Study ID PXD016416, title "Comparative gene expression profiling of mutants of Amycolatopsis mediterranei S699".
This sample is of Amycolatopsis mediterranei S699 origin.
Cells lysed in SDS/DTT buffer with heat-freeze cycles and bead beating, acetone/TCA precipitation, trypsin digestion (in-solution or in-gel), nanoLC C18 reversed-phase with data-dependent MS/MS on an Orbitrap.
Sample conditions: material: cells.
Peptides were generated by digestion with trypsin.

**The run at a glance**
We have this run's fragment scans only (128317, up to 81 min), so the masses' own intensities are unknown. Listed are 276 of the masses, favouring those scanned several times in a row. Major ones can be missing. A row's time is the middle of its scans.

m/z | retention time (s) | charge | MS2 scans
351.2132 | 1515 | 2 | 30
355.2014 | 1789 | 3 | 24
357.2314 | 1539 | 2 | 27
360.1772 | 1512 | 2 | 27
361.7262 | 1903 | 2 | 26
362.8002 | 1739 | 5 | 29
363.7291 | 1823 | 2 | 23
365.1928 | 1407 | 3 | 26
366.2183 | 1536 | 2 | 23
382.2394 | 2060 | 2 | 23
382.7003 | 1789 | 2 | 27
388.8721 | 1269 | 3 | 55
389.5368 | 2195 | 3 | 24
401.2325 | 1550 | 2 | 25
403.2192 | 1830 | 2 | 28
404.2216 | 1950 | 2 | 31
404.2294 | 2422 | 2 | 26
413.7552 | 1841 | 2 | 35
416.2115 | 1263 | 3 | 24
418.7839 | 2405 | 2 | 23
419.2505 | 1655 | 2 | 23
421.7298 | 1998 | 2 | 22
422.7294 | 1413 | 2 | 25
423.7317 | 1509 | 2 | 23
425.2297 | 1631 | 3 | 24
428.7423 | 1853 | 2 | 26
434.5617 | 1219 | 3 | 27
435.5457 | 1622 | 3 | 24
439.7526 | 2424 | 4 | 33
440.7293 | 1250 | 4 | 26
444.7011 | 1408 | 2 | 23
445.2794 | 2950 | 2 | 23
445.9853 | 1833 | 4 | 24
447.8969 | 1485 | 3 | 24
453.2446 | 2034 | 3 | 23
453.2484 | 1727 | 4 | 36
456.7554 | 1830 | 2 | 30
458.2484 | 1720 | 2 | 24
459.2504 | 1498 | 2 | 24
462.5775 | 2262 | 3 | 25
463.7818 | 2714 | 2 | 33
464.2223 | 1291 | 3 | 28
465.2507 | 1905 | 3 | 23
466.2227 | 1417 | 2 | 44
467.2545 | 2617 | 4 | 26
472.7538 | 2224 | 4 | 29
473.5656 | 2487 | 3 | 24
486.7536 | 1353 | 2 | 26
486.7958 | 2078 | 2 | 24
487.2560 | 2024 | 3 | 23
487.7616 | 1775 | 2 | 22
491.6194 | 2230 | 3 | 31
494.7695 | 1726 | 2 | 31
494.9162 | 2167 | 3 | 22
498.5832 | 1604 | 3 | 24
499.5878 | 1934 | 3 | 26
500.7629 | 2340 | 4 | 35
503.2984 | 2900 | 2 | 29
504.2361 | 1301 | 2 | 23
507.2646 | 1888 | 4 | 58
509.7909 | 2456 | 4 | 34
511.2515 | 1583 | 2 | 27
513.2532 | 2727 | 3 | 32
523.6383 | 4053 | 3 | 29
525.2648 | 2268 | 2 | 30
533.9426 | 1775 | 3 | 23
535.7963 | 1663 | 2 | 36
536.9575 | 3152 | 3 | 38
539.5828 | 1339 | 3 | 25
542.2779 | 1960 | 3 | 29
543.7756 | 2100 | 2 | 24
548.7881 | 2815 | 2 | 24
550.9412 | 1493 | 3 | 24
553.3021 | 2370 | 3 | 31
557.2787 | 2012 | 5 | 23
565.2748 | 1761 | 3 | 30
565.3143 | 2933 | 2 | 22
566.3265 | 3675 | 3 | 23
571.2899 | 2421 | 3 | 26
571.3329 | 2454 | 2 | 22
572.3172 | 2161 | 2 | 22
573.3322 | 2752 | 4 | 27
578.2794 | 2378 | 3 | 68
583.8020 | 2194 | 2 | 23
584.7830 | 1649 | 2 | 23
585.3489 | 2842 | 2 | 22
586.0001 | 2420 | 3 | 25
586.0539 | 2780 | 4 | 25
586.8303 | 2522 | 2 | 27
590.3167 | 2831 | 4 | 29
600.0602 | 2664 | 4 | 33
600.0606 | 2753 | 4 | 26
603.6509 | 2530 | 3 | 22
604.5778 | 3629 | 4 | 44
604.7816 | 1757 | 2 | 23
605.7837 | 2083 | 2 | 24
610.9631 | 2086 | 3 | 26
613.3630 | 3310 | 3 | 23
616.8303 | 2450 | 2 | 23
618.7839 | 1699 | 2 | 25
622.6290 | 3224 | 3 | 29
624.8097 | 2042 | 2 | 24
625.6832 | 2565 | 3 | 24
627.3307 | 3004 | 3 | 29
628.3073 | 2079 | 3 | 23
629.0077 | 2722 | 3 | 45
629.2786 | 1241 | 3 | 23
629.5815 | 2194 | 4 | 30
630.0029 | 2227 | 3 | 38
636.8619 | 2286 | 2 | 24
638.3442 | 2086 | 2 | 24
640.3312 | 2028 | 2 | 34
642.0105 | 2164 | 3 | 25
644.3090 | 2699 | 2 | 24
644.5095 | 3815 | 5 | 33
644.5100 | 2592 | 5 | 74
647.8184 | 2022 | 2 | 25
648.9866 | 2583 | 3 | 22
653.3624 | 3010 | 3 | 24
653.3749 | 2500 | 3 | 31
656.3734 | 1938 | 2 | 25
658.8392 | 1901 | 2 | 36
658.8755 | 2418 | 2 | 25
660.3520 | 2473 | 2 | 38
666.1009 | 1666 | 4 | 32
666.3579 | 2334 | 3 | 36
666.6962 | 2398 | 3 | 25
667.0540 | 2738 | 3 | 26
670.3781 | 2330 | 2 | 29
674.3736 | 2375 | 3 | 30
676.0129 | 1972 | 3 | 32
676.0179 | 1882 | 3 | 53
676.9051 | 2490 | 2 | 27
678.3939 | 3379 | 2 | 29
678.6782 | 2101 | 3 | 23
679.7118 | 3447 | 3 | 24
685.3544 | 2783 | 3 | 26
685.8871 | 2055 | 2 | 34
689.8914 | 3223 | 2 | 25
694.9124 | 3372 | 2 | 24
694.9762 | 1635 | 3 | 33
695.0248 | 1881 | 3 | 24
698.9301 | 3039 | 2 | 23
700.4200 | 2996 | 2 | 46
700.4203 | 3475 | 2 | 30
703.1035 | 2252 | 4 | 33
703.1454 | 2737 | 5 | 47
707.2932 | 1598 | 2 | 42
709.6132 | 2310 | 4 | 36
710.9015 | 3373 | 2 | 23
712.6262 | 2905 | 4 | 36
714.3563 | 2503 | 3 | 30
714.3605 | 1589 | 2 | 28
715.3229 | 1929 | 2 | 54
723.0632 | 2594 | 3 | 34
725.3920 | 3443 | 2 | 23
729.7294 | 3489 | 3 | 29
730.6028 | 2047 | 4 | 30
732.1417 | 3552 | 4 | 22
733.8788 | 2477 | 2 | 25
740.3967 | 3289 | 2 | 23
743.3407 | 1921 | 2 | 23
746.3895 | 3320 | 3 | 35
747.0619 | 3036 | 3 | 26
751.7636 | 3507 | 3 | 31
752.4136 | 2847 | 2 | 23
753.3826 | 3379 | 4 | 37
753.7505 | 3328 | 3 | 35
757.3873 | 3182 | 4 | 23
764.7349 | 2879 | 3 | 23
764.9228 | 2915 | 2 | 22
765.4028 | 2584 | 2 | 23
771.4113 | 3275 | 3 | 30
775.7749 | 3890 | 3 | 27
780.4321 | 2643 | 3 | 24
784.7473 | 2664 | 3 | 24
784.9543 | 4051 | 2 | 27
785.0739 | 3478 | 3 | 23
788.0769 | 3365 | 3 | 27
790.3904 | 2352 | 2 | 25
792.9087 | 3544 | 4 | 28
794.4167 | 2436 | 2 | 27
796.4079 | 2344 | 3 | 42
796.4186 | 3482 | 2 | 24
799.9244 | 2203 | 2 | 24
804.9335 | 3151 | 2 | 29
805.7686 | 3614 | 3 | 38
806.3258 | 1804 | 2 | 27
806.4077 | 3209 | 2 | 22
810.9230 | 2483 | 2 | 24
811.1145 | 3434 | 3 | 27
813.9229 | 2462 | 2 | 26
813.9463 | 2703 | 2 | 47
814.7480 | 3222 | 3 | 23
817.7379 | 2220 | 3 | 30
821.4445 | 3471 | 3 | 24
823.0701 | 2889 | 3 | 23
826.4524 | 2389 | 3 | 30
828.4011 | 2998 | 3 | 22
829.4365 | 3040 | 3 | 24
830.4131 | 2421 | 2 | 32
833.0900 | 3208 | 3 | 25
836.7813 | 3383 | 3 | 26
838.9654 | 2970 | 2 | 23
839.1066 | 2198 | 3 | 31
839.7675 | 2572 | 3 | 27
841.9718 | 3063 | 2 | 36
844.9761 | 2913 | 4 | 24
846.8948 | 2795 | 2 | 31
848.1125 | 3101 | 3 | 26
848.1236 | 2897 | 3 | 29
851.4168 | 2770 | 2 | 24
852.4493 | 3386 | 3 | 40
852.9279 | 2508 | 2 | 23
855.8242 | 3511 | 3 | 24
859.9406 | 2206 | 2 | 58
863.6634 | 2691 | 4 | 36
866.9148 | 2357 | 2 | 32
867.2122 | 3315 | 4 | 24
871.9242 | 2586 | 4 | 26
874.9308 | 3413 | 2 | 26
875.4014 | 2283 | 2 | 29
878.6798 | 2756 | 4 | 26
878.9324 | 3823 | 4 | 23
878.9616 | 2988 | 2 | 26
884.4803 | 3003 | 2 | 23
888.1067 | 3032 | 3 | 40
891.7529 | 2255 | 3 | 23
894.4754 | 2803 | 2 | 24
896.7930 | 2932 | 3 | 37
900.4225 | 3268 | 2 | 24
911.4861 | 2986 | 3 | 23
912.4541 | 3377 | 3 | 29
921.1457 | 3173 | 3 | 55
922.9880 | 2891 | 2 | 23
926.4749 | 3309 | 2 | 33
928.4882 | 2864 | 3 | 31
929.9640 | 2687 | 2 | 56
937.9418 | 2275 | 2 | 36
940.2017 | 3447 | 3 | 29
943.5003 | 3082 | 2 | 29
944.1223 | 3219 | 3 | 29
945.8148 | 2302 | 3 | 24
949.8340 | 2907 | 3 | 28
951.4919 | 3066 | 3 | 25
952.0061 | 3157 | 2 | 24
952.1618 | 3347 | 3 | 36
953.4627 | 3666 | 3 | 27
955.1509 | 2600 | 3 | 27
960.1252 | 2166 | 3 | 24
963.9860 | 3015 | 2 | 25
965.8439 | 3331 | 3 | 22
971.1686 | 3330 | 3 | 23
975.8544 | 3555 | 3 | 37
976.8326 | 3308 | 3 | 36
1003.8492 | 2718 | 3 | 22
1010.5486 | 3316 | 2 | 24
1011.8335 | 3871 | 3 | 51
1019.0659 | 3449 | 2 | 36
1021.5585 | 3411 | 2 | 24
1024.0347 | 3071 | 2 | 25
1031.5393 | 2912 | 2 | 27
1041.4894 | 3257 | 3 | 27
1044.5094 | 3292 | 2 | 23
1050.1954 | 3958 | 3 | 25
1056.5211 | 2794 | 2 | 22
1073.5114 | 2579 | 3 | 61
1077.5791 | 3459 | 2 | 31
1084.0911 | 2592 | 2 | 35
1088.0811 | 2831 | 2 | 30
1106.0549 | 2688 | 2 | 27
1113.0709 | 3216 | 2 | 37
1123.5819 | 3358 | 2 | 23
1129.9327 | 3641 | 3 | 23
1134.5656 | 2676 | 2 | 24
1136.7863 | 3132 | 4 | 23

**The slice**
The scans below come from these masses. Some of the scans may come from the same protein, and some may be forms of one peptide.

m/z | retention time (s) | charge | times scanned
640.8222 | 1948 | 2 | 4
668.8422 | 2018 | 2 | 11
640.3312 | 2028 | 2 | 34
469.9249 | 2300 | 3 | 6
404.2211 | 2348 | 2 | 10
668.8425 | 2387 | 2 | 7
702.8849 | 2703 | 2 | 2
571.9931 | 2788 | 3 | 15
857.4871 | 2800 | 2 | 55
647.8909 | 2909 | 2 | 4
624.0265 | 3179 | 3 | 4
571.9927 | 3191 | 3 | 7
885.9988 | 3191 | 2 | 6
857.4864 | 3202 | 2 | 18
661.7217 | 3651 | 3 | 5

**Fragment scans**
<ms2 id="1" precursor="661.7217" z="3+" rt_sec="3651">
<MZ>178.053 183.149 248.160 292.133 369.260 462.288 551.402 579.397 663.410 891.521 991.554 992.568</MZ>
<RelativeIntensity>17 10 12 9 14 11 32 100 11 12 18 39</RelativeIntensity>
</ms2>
Possible sequences:
1) LRVPIPTGSATDLTVTLTK | probable
Protein: Glyceraldehyde-3-phosphate dehydrogenase (RAM_14220, A0A9R0NVE4)
Fragment matches: 248.160 (y2), 369.260 (b3), 462.288 (y4), 551.402 (a5), 579.397 (b5), 991.554 (y9)

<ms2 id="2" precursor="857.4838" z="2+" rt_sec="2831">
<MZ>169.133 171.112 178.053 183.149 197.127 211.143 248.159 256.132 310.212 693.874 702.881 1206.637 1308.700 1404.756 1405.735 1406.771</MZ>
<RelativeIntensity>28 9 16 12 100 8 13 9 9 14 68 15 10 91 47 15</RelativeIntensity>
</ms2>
Possible sequences:
1) VPIPTGSATDLTVTLTK | probable
Protein: Glyceraldehyde-3-phosphate dehydrogenase (RAM_14220, A0A9R0NVE4)
Fragment matches: 169.133 (a2), 183.149 (internal PI-CO), 197.127 (b2), 211.143 (internal PI), 248.159 (y2), 310.212 (b3), 693.874 (y14-H2O²⁺), 702.881 (y14²⁺), 1206.637 (y12), 1404.756 (y14)

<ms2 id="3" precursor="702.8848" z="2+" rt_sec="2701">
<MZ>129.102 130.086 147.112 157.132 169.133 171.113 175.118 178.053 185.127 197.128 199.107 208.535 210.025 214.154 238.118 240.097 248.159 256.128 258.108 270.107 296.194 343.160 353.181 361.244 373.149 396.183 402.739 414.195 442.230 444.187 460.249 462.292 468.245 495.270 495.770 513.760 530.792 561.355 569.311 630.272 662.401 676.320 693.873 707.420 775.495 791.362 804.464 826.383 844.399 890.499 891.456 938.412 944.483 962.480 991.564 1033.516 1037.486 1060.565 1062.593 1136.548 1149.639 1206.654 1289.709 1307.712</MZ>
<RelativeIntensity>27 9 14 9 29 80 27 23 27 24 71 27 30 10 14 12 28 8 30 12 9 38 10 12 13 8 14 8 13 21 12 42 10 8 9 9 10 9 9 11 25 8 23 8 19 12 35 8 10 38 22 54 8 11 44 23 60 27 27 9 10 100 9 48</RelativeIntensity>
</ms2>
Against scan 1, the neutral mass is about 578.39 Da lighter. The peaks in common include that scan's y2, y4 and y9.
Possible sequences:
1) PTGSATDLTVTLTK | secure
Protein: Glyceraldehyde-3-phosphate dehydrogenase (RAM_14220, A0A9R0NVE4)
Fragment matches: 129.102 (y1-H2O), 130.086 (y1-NH3), 147.112 (y1), 171.113 (a2), 199.107 (b2), 238.118 (b3-H2O), 248.159 (y2), 256.128 (b3), 343.160 (b4), 361.244 (y3), 396.183 (b5-H2O), 414.195 (b5), 462.292 (y4), 561.355 (y5), 630.272 (b7), 662.401 (y6), 693.873 (prec-H2O²⁺), 775.495 (y7), 826.383 (b9-H2O), 844.399 (b9), 991.564 (y9), 1062.593 (y10), 1149.639 (y11), 1206.654 (y12), 1289.709 (y13-H2O), 1307.712 (y13)

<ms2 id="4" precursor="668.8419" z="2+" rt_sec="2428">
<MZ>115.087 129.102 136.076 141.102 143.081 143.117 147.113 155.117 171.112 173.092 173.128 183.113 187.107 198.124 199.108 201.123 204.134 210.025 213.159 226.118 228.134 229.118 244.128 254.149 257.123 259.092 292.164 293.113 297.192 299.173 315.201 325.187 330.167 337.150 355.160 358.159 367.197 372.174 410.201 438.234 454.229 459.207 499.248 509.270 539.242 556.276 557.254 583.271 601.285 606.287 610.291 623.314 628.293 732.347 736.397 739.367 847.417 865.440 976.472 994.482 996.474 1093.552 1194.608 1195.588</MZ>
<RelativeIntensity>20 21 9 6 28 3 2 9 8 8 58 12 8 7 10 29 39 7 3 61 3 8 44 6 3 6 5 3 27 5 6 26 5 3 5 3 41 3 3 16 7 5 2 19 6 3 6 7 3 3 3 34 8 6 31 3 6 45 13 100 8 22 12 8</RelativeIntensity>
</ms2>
Possible sequences: no peptide assigned

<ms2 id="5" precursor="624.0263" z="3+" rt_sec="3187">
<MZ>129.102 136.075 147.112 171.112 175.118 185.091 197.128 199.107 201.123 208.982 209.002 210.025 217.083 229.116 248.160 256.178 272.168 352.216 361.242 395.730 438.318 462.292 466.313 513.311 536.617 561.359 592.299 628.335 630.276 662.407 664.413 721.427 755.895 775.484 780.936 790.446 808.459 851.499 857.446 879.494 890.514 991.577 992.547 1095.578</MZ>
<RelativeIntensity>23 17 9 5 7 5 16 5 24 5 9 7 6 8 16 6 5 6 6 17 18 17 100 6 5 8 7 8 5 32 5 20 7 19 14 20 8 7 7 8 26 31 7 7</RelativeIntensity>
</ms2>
Relative to scan 1, the neutral mass is about 113.09 Da lighter. The peaks in common include scan 1's y2 and y4. Shifted by that mass: scan 1's b3 to 256.178 (b2 here), b5 to 466.313 (b4 here).
Possible sequences:
1) RVPIPTGSATDLTVTLTK | secure
Protein: Glyceraldehyde-3-phosphate dehydrogenase (RAM_14220, A0A9R0NVE4)
Fragment matches: 129.102 (y1-H2O), 147.112 (y1), 171.112 (internal PT-CO), 197.128 (internal VP), 199.107 (internal PT), 201.123 (internal TV), 217.083 (internal TD), 229.116 (internal DL), 248.160 (y2), 256.178 (b2), 352.216 (b7-H2O²⁺), 361.242 (y3), 395.730 (b8-H2O²⁺), 438.318 (a4), 462.292 (y4), 466.313 (b4), 561.359 (y5), 662.407 (y6), 664.413 (b6), 721.427 (b7), 775.484 (y7), 790.446 (b8-H2O), 808.459 (b8), 879.494 (b9), 890.514 (y8), 991.577 (y9), 1095.578 (b11)

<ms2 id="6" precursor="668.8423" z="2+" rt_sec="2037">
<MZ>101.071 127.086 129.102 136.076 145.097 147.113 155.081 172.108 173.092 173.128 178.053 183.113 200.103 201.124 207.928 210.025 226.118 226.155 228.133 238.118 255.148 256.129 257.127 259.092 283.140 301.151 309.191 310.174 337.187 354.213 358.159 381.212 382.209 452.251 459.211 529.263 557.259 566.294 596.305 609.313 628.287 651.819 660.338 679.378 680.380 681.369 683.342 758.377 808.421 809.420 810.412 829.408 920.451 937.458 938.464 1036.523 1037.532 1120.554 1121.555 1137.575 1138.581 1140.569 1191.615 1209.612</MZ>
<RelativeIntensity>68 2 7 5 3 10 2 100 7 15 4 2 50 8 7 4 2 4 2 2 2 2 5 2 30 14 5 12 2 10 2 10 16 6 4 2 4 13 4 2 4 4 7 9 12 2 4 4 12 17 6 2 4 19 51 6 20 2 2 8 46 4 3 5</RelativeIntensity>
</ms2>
Possible sequences:
1) [Carbamidomethyl]-AATVEEINAAYK | favoured
Protein: Glyceraldehyde-3-phosphate dehydrogenase (RAM_14220, A0A9R0NVE4), if the peptide is right
Fragment matches: 101.071 (a1), 129.102 (y1-H2O), 136.076 (imm Y), 145.097 (internal AT-CO), 147.113 (y1), 155.081 (internal AT-H2O), 172.108 (a2), 173.092 (internal AT), 173.128 (internal TV-CO), 183.113 (internal TV-H2O), 200.103 (b2), 201.124 (internal TV), 228.133 (internal IN), 257.127 (internal NAA), 259.092 (internal EE), 283.140 (b3-H2O), 301.151 (b3), 310.174 (y2), 358.159 (internal VEE), 381.212 (y3), 382.209 (b4-H2O), 452.251 (y4), 459.211 (internal TVEE), 529.263 (b5), 566.294 (y5), 596.305 (y11-NH3²⁺), 660.338 (prec-NH3²⁺), 679.378 (y6), 808.421 (y7), 920.451 (y8-NH3), 937.458 (y8), 938.464 (b9-H2O), 1036.523 (y9), 1120.554 (y10-NH3), 1121.555 (y10-NH3 13C), 1137.575 (y10)

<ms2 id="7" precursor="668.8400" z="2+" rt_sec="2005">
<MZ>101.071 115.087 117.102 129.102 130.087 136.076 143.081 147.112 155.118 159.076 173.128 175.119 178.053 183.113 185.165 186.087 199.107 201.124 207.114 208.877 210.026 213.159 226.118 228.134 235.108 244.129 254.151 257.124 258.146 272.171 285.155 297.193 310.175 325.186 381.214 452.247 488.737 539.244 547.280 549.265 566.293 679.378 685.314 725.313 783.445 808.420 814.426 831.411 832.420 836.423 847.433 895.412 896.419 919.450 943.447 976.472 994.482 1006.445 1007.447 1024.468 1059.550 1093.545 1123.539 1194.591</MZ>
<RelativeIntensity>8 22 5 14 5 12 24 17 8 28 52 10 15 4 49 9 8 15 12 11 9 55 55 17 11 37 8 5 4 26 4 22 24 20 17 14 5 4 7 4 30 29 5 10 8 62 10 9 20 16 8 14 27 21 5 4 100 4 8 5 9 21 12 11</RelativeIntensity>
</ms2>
Possible sequences:
1) AATVE[Carbamidomethyl]EINAAYK | favoured
2) AATVEE[Carbamidomethyl]INAAYK | outside chance
Protein: Glyceraldehyde-3-phosphate dehydrogenase (RAM_14220, A0A9R0NVE4)
Fragment matches for the first candidate: 115.087 (a2), 129.102 (y1-H2O), 130.087 (y1-NH3), 136.076 (imm Y), 143.081 (b2), 147.112 (y1), 173.128 (internal TV-CO), 183.113 (internal TV-H2O), 186.087 (internal NA), 201.124 (internal TV), 207.114 (internal AY-CO), 226.118 (b3-H2O), 228.134 (internal IN), 235.108 (internal AY), 244.129 (b3), 257.124 (internal NAA), 310.175 (y2), 325.186 (b4-H2O), 381.214 (y3), 452.247 (y4), 488.737 (y8-H2O²⁺), 547.280 (y9²⁺), 549.265 (y5-NH3), 566.293 (y5), 679.378 (y6), 808.420 (y7), 976.472 (y8-H2O), 994.482 (y8), 1093.545 (y9), 1194.591 (y10)

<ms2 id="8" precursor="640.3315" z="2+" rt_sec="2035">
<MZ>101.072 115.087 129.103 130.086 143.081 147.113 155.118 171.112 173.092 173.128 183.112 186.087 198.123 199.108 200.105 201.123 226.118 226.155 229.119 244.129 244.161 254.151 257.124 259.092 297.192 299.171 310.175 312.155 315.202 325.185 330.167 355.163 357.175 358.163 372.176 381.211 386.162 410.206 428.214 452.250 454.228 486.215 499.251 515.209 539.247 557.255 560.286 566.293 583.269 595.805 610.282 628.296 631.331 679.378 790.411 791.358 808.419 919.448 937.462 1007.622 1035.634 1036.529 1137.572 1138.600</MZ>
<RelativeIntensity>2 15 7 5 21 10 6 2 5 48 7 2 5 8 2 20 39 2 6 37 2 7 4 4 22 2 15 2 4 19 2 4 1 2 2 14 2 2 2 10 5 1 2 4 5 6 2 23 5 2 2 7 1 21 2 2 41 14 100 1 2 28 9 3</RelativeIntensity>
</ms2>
Possible sequences:
1) AATVEEINAAYK | secure
Protein: Glyceraldehyde-3-phosphate dehydrogenase (RAM_14220, A0A9R0NVE4)
Fragment matches: 115.087 (a2), 129.103 (y1-H2O), 130.086 (y1-NH3), 143.081 (b2), 147.113 (y1), 173.092 (internal AT), 173.128 (internal TV-CO), 183.112 (internal TV-H2O), 186.087 (internal NA), 201.123 (internal TV), 226.118 (b3-H2O), 229.119 (internal VE), 244.129 (b3), 257.124 (internal NAA), 259.092 (internal EE), 299.171 (internal INA), 310.175 (y2), 312.155 (internal TVE-H2O), 325.185 (b4-H2O), 330.167 (internal TVE), 357.175 (internal EIN), 358.163 (internal VEE), 372.176 (internal EEI), 381.211 (y3), 428.214 (internal EINA), 452.250 (y4), 454.228 (b5-H2O), 486.215 (internal EEIN), 560.286 (y10-H2O²⁺), 566.293 (y5), 583.269 (b6-H2O), 595.805 (y11-H2O²⁺), 679.378 (y6), 790.411 (y7-H2O), 808.419 (y7), 919.448 (y8-H2O), 937.462 (y8), 1036.529 (y9), 1137.572 (y10)

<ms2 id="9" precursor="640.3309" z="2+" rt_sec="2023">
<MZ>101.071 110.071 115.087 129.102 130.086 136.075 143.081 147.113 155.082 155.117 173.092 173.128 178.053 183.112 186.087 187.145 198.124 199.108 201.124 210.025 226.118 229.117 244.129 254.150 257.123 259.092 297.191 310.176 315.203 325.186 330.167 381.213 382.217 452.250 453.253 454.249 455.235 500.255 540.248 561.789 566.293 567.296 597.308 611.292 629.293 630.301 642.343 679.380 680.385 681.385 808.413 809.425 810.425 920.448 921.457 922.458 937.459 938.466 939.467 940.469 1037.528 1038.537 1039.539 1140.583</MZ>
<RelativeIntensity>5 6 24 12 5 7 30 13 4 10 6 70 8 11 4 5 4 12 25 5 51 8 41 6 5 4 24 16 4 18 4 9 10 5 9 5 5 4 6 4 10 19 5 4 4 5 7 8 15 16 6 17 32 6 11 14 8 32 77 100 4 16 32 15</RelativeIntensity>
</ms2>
The same precursor as scan 8 and at about the same time. Shared peaks include scan 8's y1, y2, y3, y4, y5, y6, y7 and y8.
Possible sequences:
1) AATVEEINAAYK | secure
Protein: Glyceraldehyde-3-phosphate dehydrogenase (RAM_14220, A0A9R0NVE4)
Fragment matches: 115.087 (a2), 129.102 (y1-H2O), 130.086 (y1-NH3), 136.075 (imm Y), 143.081 (b2), 147.113 (y1), 226.118 (b3-H2O), 244.129 (b3), 257.123 (internal NAA), 310.176 (y2), 325.186 (b4-H2O), 330.167 (internal TVE), 381.213 (y3), 452.250 (y4), 566.293 (y5), 679.380 (y6), 808.413 (y7), 937.459 (y8)

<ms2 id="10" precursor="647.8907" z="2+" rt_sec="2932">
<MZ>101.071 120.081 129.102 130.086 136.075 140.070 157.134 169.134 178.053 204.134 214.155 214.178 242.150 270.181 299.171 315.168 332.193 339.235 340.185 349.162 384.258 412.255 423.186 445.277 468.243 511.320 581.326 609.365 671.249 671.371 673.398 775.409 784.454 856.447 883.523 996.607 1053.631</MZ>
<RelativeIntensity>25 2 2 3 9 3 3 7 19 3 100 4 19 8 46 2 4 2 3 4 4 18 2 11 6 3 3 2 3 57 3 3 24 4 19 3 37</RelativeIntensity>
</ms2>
Possible sequences:
1) [Carbamidomethyl]-AIGLVLPELQGK | favoured
Protein: Glyceraldehyde-3-phosphate dehydrogenase (RAM_14220, A0A9R0NVE4), if the peptide is right
Fragment matches: 101.071 (a1), 129.102 (y1-H2O), 130.086 (y1-NH3), 204.134 (y2), 214.155 (a2), 242.150 (b2), 270.181 (internal GLV), 299.171 (b3), 315.168 (y3-NH3), 332.193 (y3), 340.185 (internal LPE), 384.258 (a4), 412.255 (b4), 445.277 (y4), 468.243 (internal PELQ), 511.320 (b5), 671.371 (y6), 784.454 (y7), 883.523 (y8), 996.607 (y9), 1053.631 (y10)

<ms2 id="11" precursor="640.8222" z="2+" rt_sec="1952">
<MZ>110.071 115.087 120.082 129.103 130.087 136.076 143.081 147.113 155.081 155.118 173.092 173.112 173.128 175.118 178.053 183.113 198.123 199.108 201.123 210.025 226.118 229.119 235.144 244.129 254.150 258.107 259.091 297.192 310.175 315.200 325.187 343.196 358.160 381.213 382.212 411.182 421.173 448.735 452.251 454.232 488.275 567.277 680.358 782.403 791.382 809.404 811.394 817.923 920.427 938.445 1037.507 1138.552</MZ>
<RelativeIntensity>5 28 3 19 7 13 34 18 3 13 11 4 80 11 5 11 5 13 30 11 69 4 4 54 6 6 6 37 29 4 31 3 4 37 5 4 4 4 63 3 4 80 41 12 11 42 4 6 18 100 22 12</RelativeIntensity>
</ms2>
Relative to scan 8, the neutral mass is about 0.98 Da heavier. Recurring here: that scan's b2, b3, y1, y2, y3 and y4. Moved by the same mass: that scan's y5 to 567.277, y6 to 680.358, y7 to 809.404, y8 to 938.445, y9 to 1037.507.
Possible sequences:
1) AATVEEIN[Deamidated]AAYK | secure
Protein: Glyceraldehyde-3-phosphate dehydrogenase (RAM_14220, A0A9R0NVE4)
Fragment matches: 115.087 (a2), 129.103 (y1-H2O), 130.087 (y1-NH3), 136.076 (imm Y), 143.081 (b2), 147.113 (y1), 155.081 (internal AT-H2O), 173.092 (internal AT), 173.128 (internal TV-CO), 183.113 (internal TV-H2O), 201.123 (internal TV), 226.118 (b3-H2O), 229.119 (internal VE), 244.129 (b3), 258.107 (internal N[Deamidated]AA), 259.091 (internal EE), 310.175 (y2), 315.200 (a4), 325.187 (b4-H2O), 343.196 (b4), 358.160 (internal VEE), 381.213 (y3), 421.173 (internal N[Deamidated]AAY), 452.251 (y4), 454.232 (b5-H2O), 567.277 (y5), 680.358 (y6), 809.404 (y7), 920.427 (y8-H2O), 938.445 (y8), 1037.507 (y9), 1138.552 (y10)

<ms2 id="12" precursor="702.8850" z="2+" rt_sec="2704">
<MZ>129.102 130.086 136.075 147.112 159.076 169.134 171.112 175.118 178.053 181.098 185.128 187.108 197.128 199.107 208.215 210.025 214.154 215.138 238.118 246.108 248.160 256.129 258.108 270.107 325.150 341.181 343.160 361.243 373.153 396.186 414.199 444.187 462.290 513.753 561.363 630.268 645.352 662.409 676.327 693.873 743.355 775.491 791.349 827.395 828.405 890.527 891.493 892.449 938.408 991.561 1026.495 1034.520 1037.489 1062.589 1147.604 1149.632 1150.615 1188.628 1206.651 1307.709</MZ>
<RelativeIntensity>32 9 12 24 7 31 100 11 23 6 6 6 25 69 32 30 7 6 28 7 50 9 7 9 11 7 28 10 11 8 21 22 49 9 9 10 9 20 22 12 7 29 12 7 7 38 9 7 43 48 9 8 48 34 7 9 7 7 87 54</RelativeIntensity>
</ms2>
The same precursor as scan 3 and at about the same time. Recurring here: that scan's y5, y6, y7, y9, y10, y11, y12 and y13.
Possible sequences:
1) PTGSATDLTVTLTK | secure
Protein: Glyceraldehyde-3-phosphate dehydrogenase (RAM_14220, A0A9R0NVE4)
Fragment matches: 129.102 (y1-H2O), 130.086 (y1-NH3), 147.112 (y1), 159.076 (internal TG), 171.112 (a2), 181.098 (b2-H2O), 197.128 (internal LT-H2O), 199.107 (b2), 215.138 (internal LT), 238.118 (b3-H2O), 246.108 (internal TGS), 248.160 (y2), 256.129 (b3), 325.150 (b4-H2O), 343.160 (b4), 361.243 (y3), 396.186 (b5-H2O), 414.199 (b5), 462.290 (y4), 561.363 (y5), 630.268 (b7), 645.352 (y13-H2O²⁺), 662.409 (y6), 693.873 (prec-H2O²⁺), 743.355 (b8), 775.491 (y7), 890.527 (y8), 991.561 (y9), 1026.495 (b11-H2O), 1062.589 (y10), 1149.632 (y11), 1188.628 (y12-H2O), 1206.651 (y12), 1307.709 (y13)

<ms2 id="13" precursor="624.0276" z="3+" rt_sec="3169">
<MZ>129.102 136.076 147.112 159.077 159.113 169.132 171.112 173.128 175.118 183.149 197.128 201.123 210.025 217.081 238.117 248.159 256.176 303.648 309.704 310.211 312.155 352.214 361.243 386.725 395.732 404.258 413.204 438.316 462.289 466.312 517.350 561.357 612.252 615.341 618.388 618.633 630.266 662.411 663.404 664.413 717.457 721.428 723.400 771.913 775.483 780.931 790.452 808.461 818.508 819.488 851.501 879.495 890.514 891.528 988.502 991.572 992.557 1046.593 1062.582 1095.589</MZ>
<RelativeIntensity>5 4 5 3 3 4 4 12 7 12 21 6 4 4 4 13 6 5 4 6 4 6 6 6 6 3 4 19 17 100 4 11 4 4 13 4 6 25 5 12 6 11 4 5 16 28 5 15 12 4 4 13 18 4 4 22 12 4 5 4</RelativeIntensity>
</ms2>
Same precursor as scan 5 and at about the same time. The peaks in common include scan 5's y2, y3, y4, y5, y6, y7, y8 and y9.
Possible sequences:
1) RVPIPTGSATDLTVTLTK | secure
Protein: Glyceraldehyde-3-phosphate dehydrogenase (RAM_14220, A0A9R0NVE4)
Fragment matches: 129.102 (y1-H2O), 147.112 (y1), 159.077 (internal TG), 169.132 (internal VP-CO), 173.128 (internal TV-CO), 197.128 (internal VP), 201.123 (internal TV), 217.081 (internal TD), 248.159 (y2), 256.176 (b2), 310.211 (internal VPI), 352.214 (b7-H2O²⁺), 361.243 (y3), 395.732 (b8-H2O²⁺), 438.316 (a4), 462.289 (y4), 466.312 (b4), 561.357 (y5), 662.411 (y6), 664.413 (b6), 721.428 (b7), 775.483 (y7), 790.452 (b8-H2O), 808.461 (b8), 851.501 (a9), 879.495 (b9), 890.514 (y8), 991.572 (y9), 1062.582 (y10), 1095.589 (b11)

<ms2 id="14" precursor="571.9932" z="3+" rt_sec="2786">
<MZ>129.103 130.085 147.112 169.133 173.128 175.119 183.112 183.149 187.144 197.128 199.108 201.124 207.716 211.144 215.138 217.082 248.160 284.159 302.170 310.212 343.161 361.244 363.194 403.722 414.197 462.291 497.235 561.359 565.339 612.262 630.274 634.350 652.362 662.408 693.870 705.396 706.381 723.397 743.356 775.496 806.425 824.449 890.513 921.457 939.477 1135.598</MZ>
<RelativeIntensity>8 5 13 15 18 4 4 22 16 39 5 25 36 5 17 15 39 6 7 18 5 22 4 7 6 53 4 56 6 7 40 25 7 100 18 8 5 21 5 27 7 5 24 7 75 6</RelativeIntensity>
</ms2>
Same neutral mass as scan 2, in a different charge state. Shared peaks include scan 2's b2, b3 and y2.
Possible sequences:
1) VPIPTGSATDLTVTLTK | probable
2) PVIPTGSATDLTVTLTK | outside chance
Protein: Glyceraldehyde-3-phosphate dehydrogenase (RAM_14220, A0A9R0NVE4)
Fragment matches for the first candidate: 129.103 (y1-H2O), 130.085 (y1-NH3), 147.112 (y1), 169.133 (a2), 173.128 (internal TV-CO), 183.112 (internal TV-H2O), 183.149 (internal PI-CO), 187.144 (internal LT-CO), 197.128 (b2), 199.108 (internal PT), 201.124 (internal TV), 211.144 (internal PI), 215.138 (internal LT), 217.082 (internal TD), 248.160 (y2), 284.159 (internal TVT-H2O), 302.170 (internal TVT), 310.212 (b3), 343.161 (internal PTGS), 361.244 (y3), 414.197 (internal PTGSA), 462.291 (y4), 561.359 (y5), 565.339 (b6), 634.350 (b7-H2O), 652.362 (b7), 662.408 (y6), 693.870 (y14-H2O²⁺), 705.396 (b8-H2O), 723.397 (b8), 775.496 (y7), 824.449 (b9), 890.513 (y8), 921.457 (b10-H2O), 939.477 (b10), 1135.598 (b12-H2O)

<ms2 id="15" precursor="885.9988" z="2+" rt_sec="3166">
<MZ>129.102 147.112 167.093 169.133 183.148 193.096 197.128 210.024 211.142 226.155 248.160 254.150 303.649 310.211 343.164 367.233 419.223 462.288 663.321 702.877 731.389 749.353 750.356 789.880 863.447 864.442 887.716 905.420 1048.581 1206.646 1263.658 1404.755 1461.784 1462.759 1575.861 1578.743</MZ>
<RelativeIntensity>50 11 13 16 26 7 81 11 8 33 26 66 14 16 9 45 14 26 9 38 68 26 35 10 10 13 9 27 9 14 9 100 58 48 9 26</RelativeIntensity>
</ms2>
Against scan 14, the neutral mass is about 57.03 Da heavier. Shared peaks include scan 14's b2, b3, y1, y2 and y4.
Possible sequences:
1) VPIPTGSATD[Carbamidomethyl]LTVTLTK | uncertain
2) [Carbamidomethyl]-VPIPTGSATDLTVTLTK | outside chance
Protein: Glyceraldehyde-3-phosphate dehydrogenase (RAM_14220, A0A9R0NVE4), if the peptide is right
Fragment matches for the first candidate: 129.102 (y1-H2O), 147.112 (y1), 169.133 (a2), 197.128 (b2), 248.160 (y2), 310.211 (b3), 462.288 (y4), 731.389 (y14²⁺), 1048.581 (y9), 1206.646 (y11), 1263.658 (y12), 1461.784 (y14)

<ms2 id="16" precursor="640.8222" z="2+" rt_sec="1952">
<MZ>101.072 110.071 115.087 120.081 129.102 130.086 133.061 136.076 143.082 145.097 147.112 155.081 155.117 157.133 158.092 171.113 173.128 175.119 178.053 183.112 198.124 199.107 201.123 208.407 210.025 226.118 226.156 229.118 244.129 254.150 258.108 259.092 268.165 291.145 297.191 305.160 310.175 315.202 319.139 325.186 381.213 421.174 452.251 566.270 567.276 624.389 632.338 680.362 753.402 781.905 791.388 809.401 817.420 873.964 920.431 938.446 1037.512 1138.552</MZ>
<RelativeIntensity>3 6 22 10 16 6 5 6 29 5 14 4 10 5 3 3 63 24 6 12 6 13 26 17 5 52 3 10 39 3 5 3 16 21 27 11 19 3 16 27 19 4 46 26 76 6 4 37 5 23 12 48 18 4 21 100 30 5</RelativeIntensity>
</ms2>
Same precursor as scan 11 and at about the same time. The peaks in common include scan 11's y3, y4, y5, y6, y7, y8, y9 and y10.
Possible sequences:
1) AATVEEIN[Deamidated]AAYK | secure
Protein: Glyceraldehyde-3-phosphate dehydrogenase (RAM_14220, A0A9R0NVE4)
Fragment matches: 115.087 (a2), 129.102 (y1-H2O), 130.086 (y1-NH3), 136.076 (imm Y), 143.082 (b2), 147.112 (y1), 173.128 (internal TV-CO), 183.112 (internal TV-H2O), 201.123 (internal TV), 226.118 (b3-H2O), 229.118 (internal VE), 244.129 (b3), 258.108 (internal N[Deamidated]AA), 259.092 (internal EE), 310.175 (y2), 325.186 (b4-H2O), 381.213 (y3), 421.174 (internal N[Deamidated]AAY), 452.251 (y4), 567.276 (y5), 680.362 (y6), 791.388 (y7-H2O), 809.401 (y7), 920.431 (y8-H2O), 938.446 (y8), 1037.512 (y9), 1138.552 (y10)

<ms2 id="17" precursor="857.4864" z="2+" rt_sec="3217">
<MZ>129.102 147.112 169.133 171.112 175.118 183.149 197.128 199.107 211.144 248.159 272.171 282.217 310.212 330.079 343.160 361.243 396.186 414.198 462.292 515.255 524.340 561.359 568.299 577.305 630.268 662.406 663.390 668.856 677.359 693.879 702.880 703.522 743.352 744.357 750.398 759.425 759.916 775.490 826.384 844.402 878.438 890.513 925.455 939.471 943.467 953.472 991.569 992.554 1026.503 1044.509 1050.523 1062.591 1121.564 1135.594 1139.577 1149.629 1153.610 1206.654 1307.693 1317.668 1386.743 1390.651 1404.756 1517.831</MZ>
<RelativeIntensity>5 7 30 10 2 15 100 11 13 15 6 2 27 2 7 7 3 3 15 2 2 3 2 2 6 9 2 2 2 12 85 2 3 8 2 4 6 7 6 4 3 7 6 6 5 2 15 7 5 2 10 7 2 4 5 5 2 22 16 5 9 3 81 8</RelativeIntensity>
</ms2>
Same neutral mass as scan 14, in a different charge state, but 7 min later. Recurring here: scan 14's y1, y2, y3, y4, y5, y6, y7 and y8.
Possible sequences:
1) VPIPTGSATDLTVTLTK | secure
Protein: Glyceraldehyde-3-phosphate dehydrogenase (RAM_14220, A0A9R0NVE4)
Fragment matches: 129.102 (y1-H2O), 147.112 (y1), 169.133 (a2), 171.112 (internal PT-CO), 183.149 (internal PI-CO), 197.128 (b2), 199.107 (internal PT), 211.144 (internal PI), 248.159 (y2), 282.217 (a3), 310.212 (b3), 343.160 (internal PTGS), 361.243 (y3), 414.198 (internal PTGSA), 462.292 (y4), 561.359 (y5), 662.406 (y6), 693.879 (y14-H2O²⁺), 702.880 (y14²⁺), 759.425 (y15²⁺), 775.490 (y7), 890.513 (y8), 939.471 (b10), 991.569 (y9), 1062.591 (y10), 1135.594 (b12-H2O), 1149.629 (y11), 1153.610 (b12), 1206.654 (y12), 1307.693 (y13), 1386.743 (y14-H2O), 1404.756 (y14), 1517.831 (y15)

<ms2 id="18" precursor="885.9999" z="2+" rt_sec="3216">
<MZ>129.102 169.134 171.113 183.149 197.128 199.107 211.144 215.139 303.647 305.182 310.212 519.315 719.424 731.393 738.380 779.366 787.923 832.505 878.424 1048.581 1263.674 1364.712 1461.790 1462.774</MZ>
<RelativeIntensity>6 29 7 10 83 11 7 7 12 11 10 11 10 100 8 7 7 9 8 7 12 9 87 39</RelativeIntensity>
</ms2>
Possible sequences: unknown

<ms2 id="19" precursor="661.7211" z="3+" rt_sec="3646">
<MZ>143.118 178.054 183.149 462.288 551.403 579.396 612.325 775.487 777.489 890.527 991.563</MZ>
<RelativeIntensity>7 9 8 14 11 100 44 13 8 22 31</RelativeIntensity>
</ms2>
Same precursor as scan 1 and at about the same time. Shared peaks include scan 1's b5, y4 and y9.
Possible sequences:
1) LRVPIPTGSATDLTVTLTK | probable
Protein: Glyceraldehyde-3-phosphate dehydrogenase (RAM_14220, A0A9R0NVE4)
Fragment matches: 462.288 (y4), 551.403 (a5), 579.396 (b5), 775.487 (y7), 777.489 (b7), 890.527 (y8), 991.563 (y9)

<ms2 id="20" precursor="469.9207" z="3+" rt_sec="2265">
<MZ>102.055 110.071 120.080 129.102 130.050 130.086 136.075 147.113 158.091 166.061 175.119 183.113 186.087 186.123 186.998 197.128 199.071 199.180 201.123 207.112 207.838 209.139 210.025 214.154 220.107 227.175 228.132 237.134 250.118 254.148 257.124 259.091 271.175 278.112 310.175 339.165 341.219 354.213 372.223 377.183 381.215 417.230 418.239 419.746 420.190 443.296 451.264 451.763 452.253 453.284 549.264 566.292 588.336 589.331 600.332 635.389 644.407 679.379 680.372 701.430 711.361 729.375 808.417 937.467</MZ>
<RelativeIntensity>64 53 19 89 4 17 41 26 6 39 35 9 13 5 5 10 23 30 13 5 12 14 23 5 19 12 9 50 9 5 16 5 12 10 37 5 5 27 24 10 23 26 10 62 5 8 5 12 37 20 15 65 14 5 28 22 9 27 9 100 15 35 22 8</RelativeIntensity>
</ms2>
Relative to scan 8, the neutral mass is about 128.09 Da heavier. The peaks in common include scan 8's y1, y2, y3, y4, y5, y6, y7 and y8. Moved by the same mass: scan 8's b2 to 271.175 (b3 here), b3 to 372.223 (b4 here).
Possible sequences:
1) KAATVEEINAAYK | secure
Protein: Glyceraldehyde-3-phosphate dehydrogenase (RAM_14220, A0A9R0NVE4)
Fragment matches: 102.055 (imm E), 129.102 (y1-H2O), 130.086 (y1-NH3), 136.075 (imm Y), 147.113 (y1), 183.113 (b2-NH3), 254.148 (b3-NH3), 257.124 (internal NAA), 271.175 (b3), 310.175 (y2), 354.213 (b4-H2O), 372.223 (b4), 381.215 (y3), 452.253 (y4), 453.284 (b5-H2O), 549.264 (y5-NH3), 566.292 (y5), 600.332 (b6), 679.379 (y6), 711.361 (b7-H2O), 729.375 (b7), 808.417 (y7), 937.467 (y8)

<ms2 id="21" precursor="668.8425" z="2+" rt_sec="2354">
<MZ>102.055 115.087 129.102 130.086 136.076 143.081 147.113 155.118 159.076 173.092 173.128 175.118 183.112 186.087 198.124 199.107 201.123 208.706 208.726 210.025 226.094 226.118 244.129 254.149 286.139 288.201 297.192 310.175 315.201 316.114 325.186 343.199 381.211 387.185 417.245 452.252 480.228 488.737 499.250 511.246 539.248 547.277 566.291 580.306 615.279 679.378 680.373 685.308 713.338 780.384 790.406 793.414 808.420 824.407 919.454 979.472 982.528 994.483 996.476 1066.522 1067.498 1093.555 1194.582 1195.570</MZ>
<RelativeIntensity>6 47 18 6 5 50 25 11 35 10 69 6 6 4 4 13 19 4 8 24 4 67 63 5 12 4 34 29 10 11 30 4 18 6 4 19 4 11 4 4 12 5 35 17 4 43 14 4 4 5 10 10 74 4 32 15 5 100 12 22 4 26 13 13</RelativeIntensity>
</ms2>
Relative to scan 8, this peptide measures about 57.02 Da heavier. The peaks in common include scan 8's b3, y1, y2, y3, y4, y5, y6 and y7. Moved by the same mass: that scan's y8 to 994.483, y9 to 1093.555, y10 to 1194.582.
Possible sequences:
1) AATVE[Carbamidomethyl]EINAAYK | probable
Protein: Glyceraldehyde-3-phosphate dehydrogenase (RAM_14220, A0A9R0NVE4)
Fragment matches: 102.055 (imm E), 115.087 (a2), 129.102 (y1-H2O), 130.086 (y1-NH3), 136.076 (imm Y), 143.081 (b2), 147.113 (y1), 173.092 (internal AT), 173.128 (internal TV-CO), 183.112 (internal TV-H2O), 186.087 (internal NA), 201.123 (internal TV), 226.118 (b3-H2O), 244.129 (b3), 286.139 (internal VE[Carbamidomethyl]), 310.175 (y2), 315.201 (a4), 316.114 (internal E[Carbamidomethyl]E), 325.186 (b4-H2O), 343.199 (b4), 381.211 (y3), 387.185 (internal TVE[Carbamidomethyl]), 452.252 (y4), 488.737 (y8-H2O²⁺), 511.246 (b5-H2O), 547.277 (y9²⁺), 566.291 (y5), 679.378 (y6), 790.406 (y7-H2O), 808.420 (y7), 994.483 (y8), 1093.555 (y9), 1194.582 (y10)

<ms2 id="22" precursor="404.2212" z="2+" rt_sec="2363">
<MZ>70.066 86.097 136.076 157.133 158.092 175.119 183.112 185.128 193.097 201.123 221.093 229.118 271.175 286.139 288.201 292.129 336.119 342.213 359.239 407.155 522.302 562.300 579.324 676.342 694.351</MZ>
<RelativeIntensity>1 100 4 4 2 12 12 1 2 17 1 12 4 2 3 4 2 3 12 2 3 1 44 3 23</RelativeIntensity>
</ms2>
Possible sequences:
1) LDGYALR | secure
Protein: Glyceraldehyde-3-phosphate dehydrogenase (RAM_14220, A0A9R0NVE4)
Fragment matches: 86.097 (imm L/I), 136.076 (imm Y), 157.133 (internal AL-CO), 158.092 (y1-NH3), 175.119 (y1), 185.128 (internal AL), 193.097 (internal GY-CO), 201.123 (a2), 221.093 (internal GY), 229.118 (b2), 271.175 (y2-NH3), 286.139 (b3), 288.201 (y2), 292.129 (internal GYA), 336.119 (internal DGY), 342.213 (y3-NH3), 359.239 (y3), 407.155 (internal DGYA), 522.302 (y4), 562.300 (y5-NH3), 579.324 (y5), 676.342 (y6-H2O), 694.351 (y6)

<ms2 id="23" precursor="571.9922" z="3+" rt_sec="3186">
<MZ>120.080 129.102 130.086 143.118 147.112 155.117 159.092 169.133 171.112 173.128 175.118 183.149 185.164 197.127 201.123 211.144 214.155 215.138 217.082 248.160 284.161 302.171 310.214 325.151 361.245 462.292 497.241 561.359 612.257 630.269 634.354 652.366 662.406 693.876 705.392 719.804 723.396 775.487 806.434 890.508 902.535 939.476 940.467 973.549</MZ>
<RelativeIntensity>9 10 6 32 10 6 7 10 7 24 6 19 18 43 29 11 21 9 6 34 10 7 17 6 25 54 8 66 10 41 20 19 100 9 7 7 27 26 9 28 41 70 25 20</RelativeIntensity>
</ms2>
Same neutral mass as scan 2, at another charge, but 6 min later. Recurring here: that scan's b2, b3 and y2.
Possible sequences:
1) VPIPTGSATDLTVTLTK | probable
Protein: Glyceraldehyde-3-phosphate dehydrogenase (RAM_14220, A0A9R0NVE4)
Fragment matches: 129.102 (y1-H2O), 130.086 (y1-NH3), 147.112 (y1), 169.133 (a2), 173.128 (internal TV-CO), 183.149 (internal PI-CO), 197.127 (b2), 201.123 (internal TV), 211.144 (internal PI), 215.138 (internal LT), 217.082 (internal TD), 248.160 (y2), 284.161 (internal TVT-H2O), 302.171 (internal TVT), 310.214 (b3), 361.245 (y3), 462.292 (y4), 561.359 (y5), 634.354 (b7-H2O), 652.366 (b7), 662.406 (y6), 693.876 (y14-H2O²⁺), 705.392 (b8-H2O), 723.396 (b8), 775.487 (y7), 806.434 (b9-H2O), 890.508 (y8), 939.476 (b10), 973.549 (y9-H2O)

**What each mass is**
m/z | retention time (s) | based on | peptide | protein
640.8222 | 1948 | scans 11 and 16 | AATVEEIN[Deamidated]AAYK | Glyceraldehyde-3-phosphate dehydrogenase (A0A9R0NVE4)
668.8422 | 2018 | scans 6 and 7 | AATVE[Carbamidomethyl]EINAAYK (site uncertain) | Glyceraldehyde-3-phosphate dehydrogenase (A0A9R0NVE4)
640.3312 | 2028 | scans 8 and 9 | AATVEEINAAYK | Glyceraldehyde-3-phosphate dehydrogenase (A0A9R0NVE4)
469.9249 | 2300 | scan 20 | KAATVEEINAAYK | Glyceraldehyde-3-phosphate dehydrogenase (A0A9R0NVE4)
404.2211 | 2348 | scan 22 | LDGYALR | Glyceraldehyde-3-phosphate dehydrogenase (A0A9R0NVE4)
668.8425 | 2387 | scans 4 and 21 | AATVE[Carbamidomethyl]EINAAYK | Glyceraldehyde-3-phosphate dehydrogenase (A0A9R0NVE4)
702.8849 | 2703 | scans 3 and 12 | PTGSATDLTVTLTK | Glyceraldehyde-3-phosphate dehydrogenase (A0A9R0NVE4)
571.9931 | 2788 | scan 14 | VPIPTGSATDLTVTLTK | Glyceraldehyde-3-phosphate dehydrogenase (A0A9R0NVE4)
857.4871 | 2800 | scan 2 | VPIPTGSATDLTVTLTK | Glyceraldehyde-3-phosphate dehydrogenase (A0A9R0NVE4)
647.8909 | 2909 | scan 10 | [Carbamidomethyl]-AIGLVLPELQGK (uncertain) | Glyceraldehyde-3-phosphate dehydrogenase (A0A9R0NVE4), if the peptide is right
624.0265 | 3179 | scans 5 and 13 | RVPIPTGSATDLTVTLTK | Glyceraldehyde-3-phosphate dehydrogenase (A0A9R0NVE4)
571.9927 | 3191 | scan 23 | VPIPTGSATDLTVTLTK | Glyceraldehyde-3-phosphate dehydrogenase (A0A9R0NVE4)
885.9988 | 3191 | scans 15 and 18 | VPIPTGSATD[Carbamidomethyl]LTVTLTK (uncertain) | Glyceraldehyde-3-phosphate dehydrogenase (A0A9R0NVE4), if the peptide is right
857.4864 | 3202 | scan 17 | VPIPTGSATDLTVTLTK | Glyceraldehyde-3-phosphate dehydrogenase (A0A9R0NVE4)
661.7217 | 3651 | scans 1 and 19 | LRVPIPTGSATDLTVTLTK | Glyceraldehyde-3-phosphate dehydrogenase (A0A9R0NVE4)

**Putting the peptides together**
- Scans 1, 2, 3, 5, 7, 8, 9, 11, 12, 13, 14, 16, 17, 19, 20, 21, 22 and 23: 7 peptides of Glyceraldehyde-3-phosphate dehydrogenase (RAM_14220, A0A9R0NVE4). These scans cover residues 227-262 of its 334 residues. Scans 6, 10 and 15 may belong here too.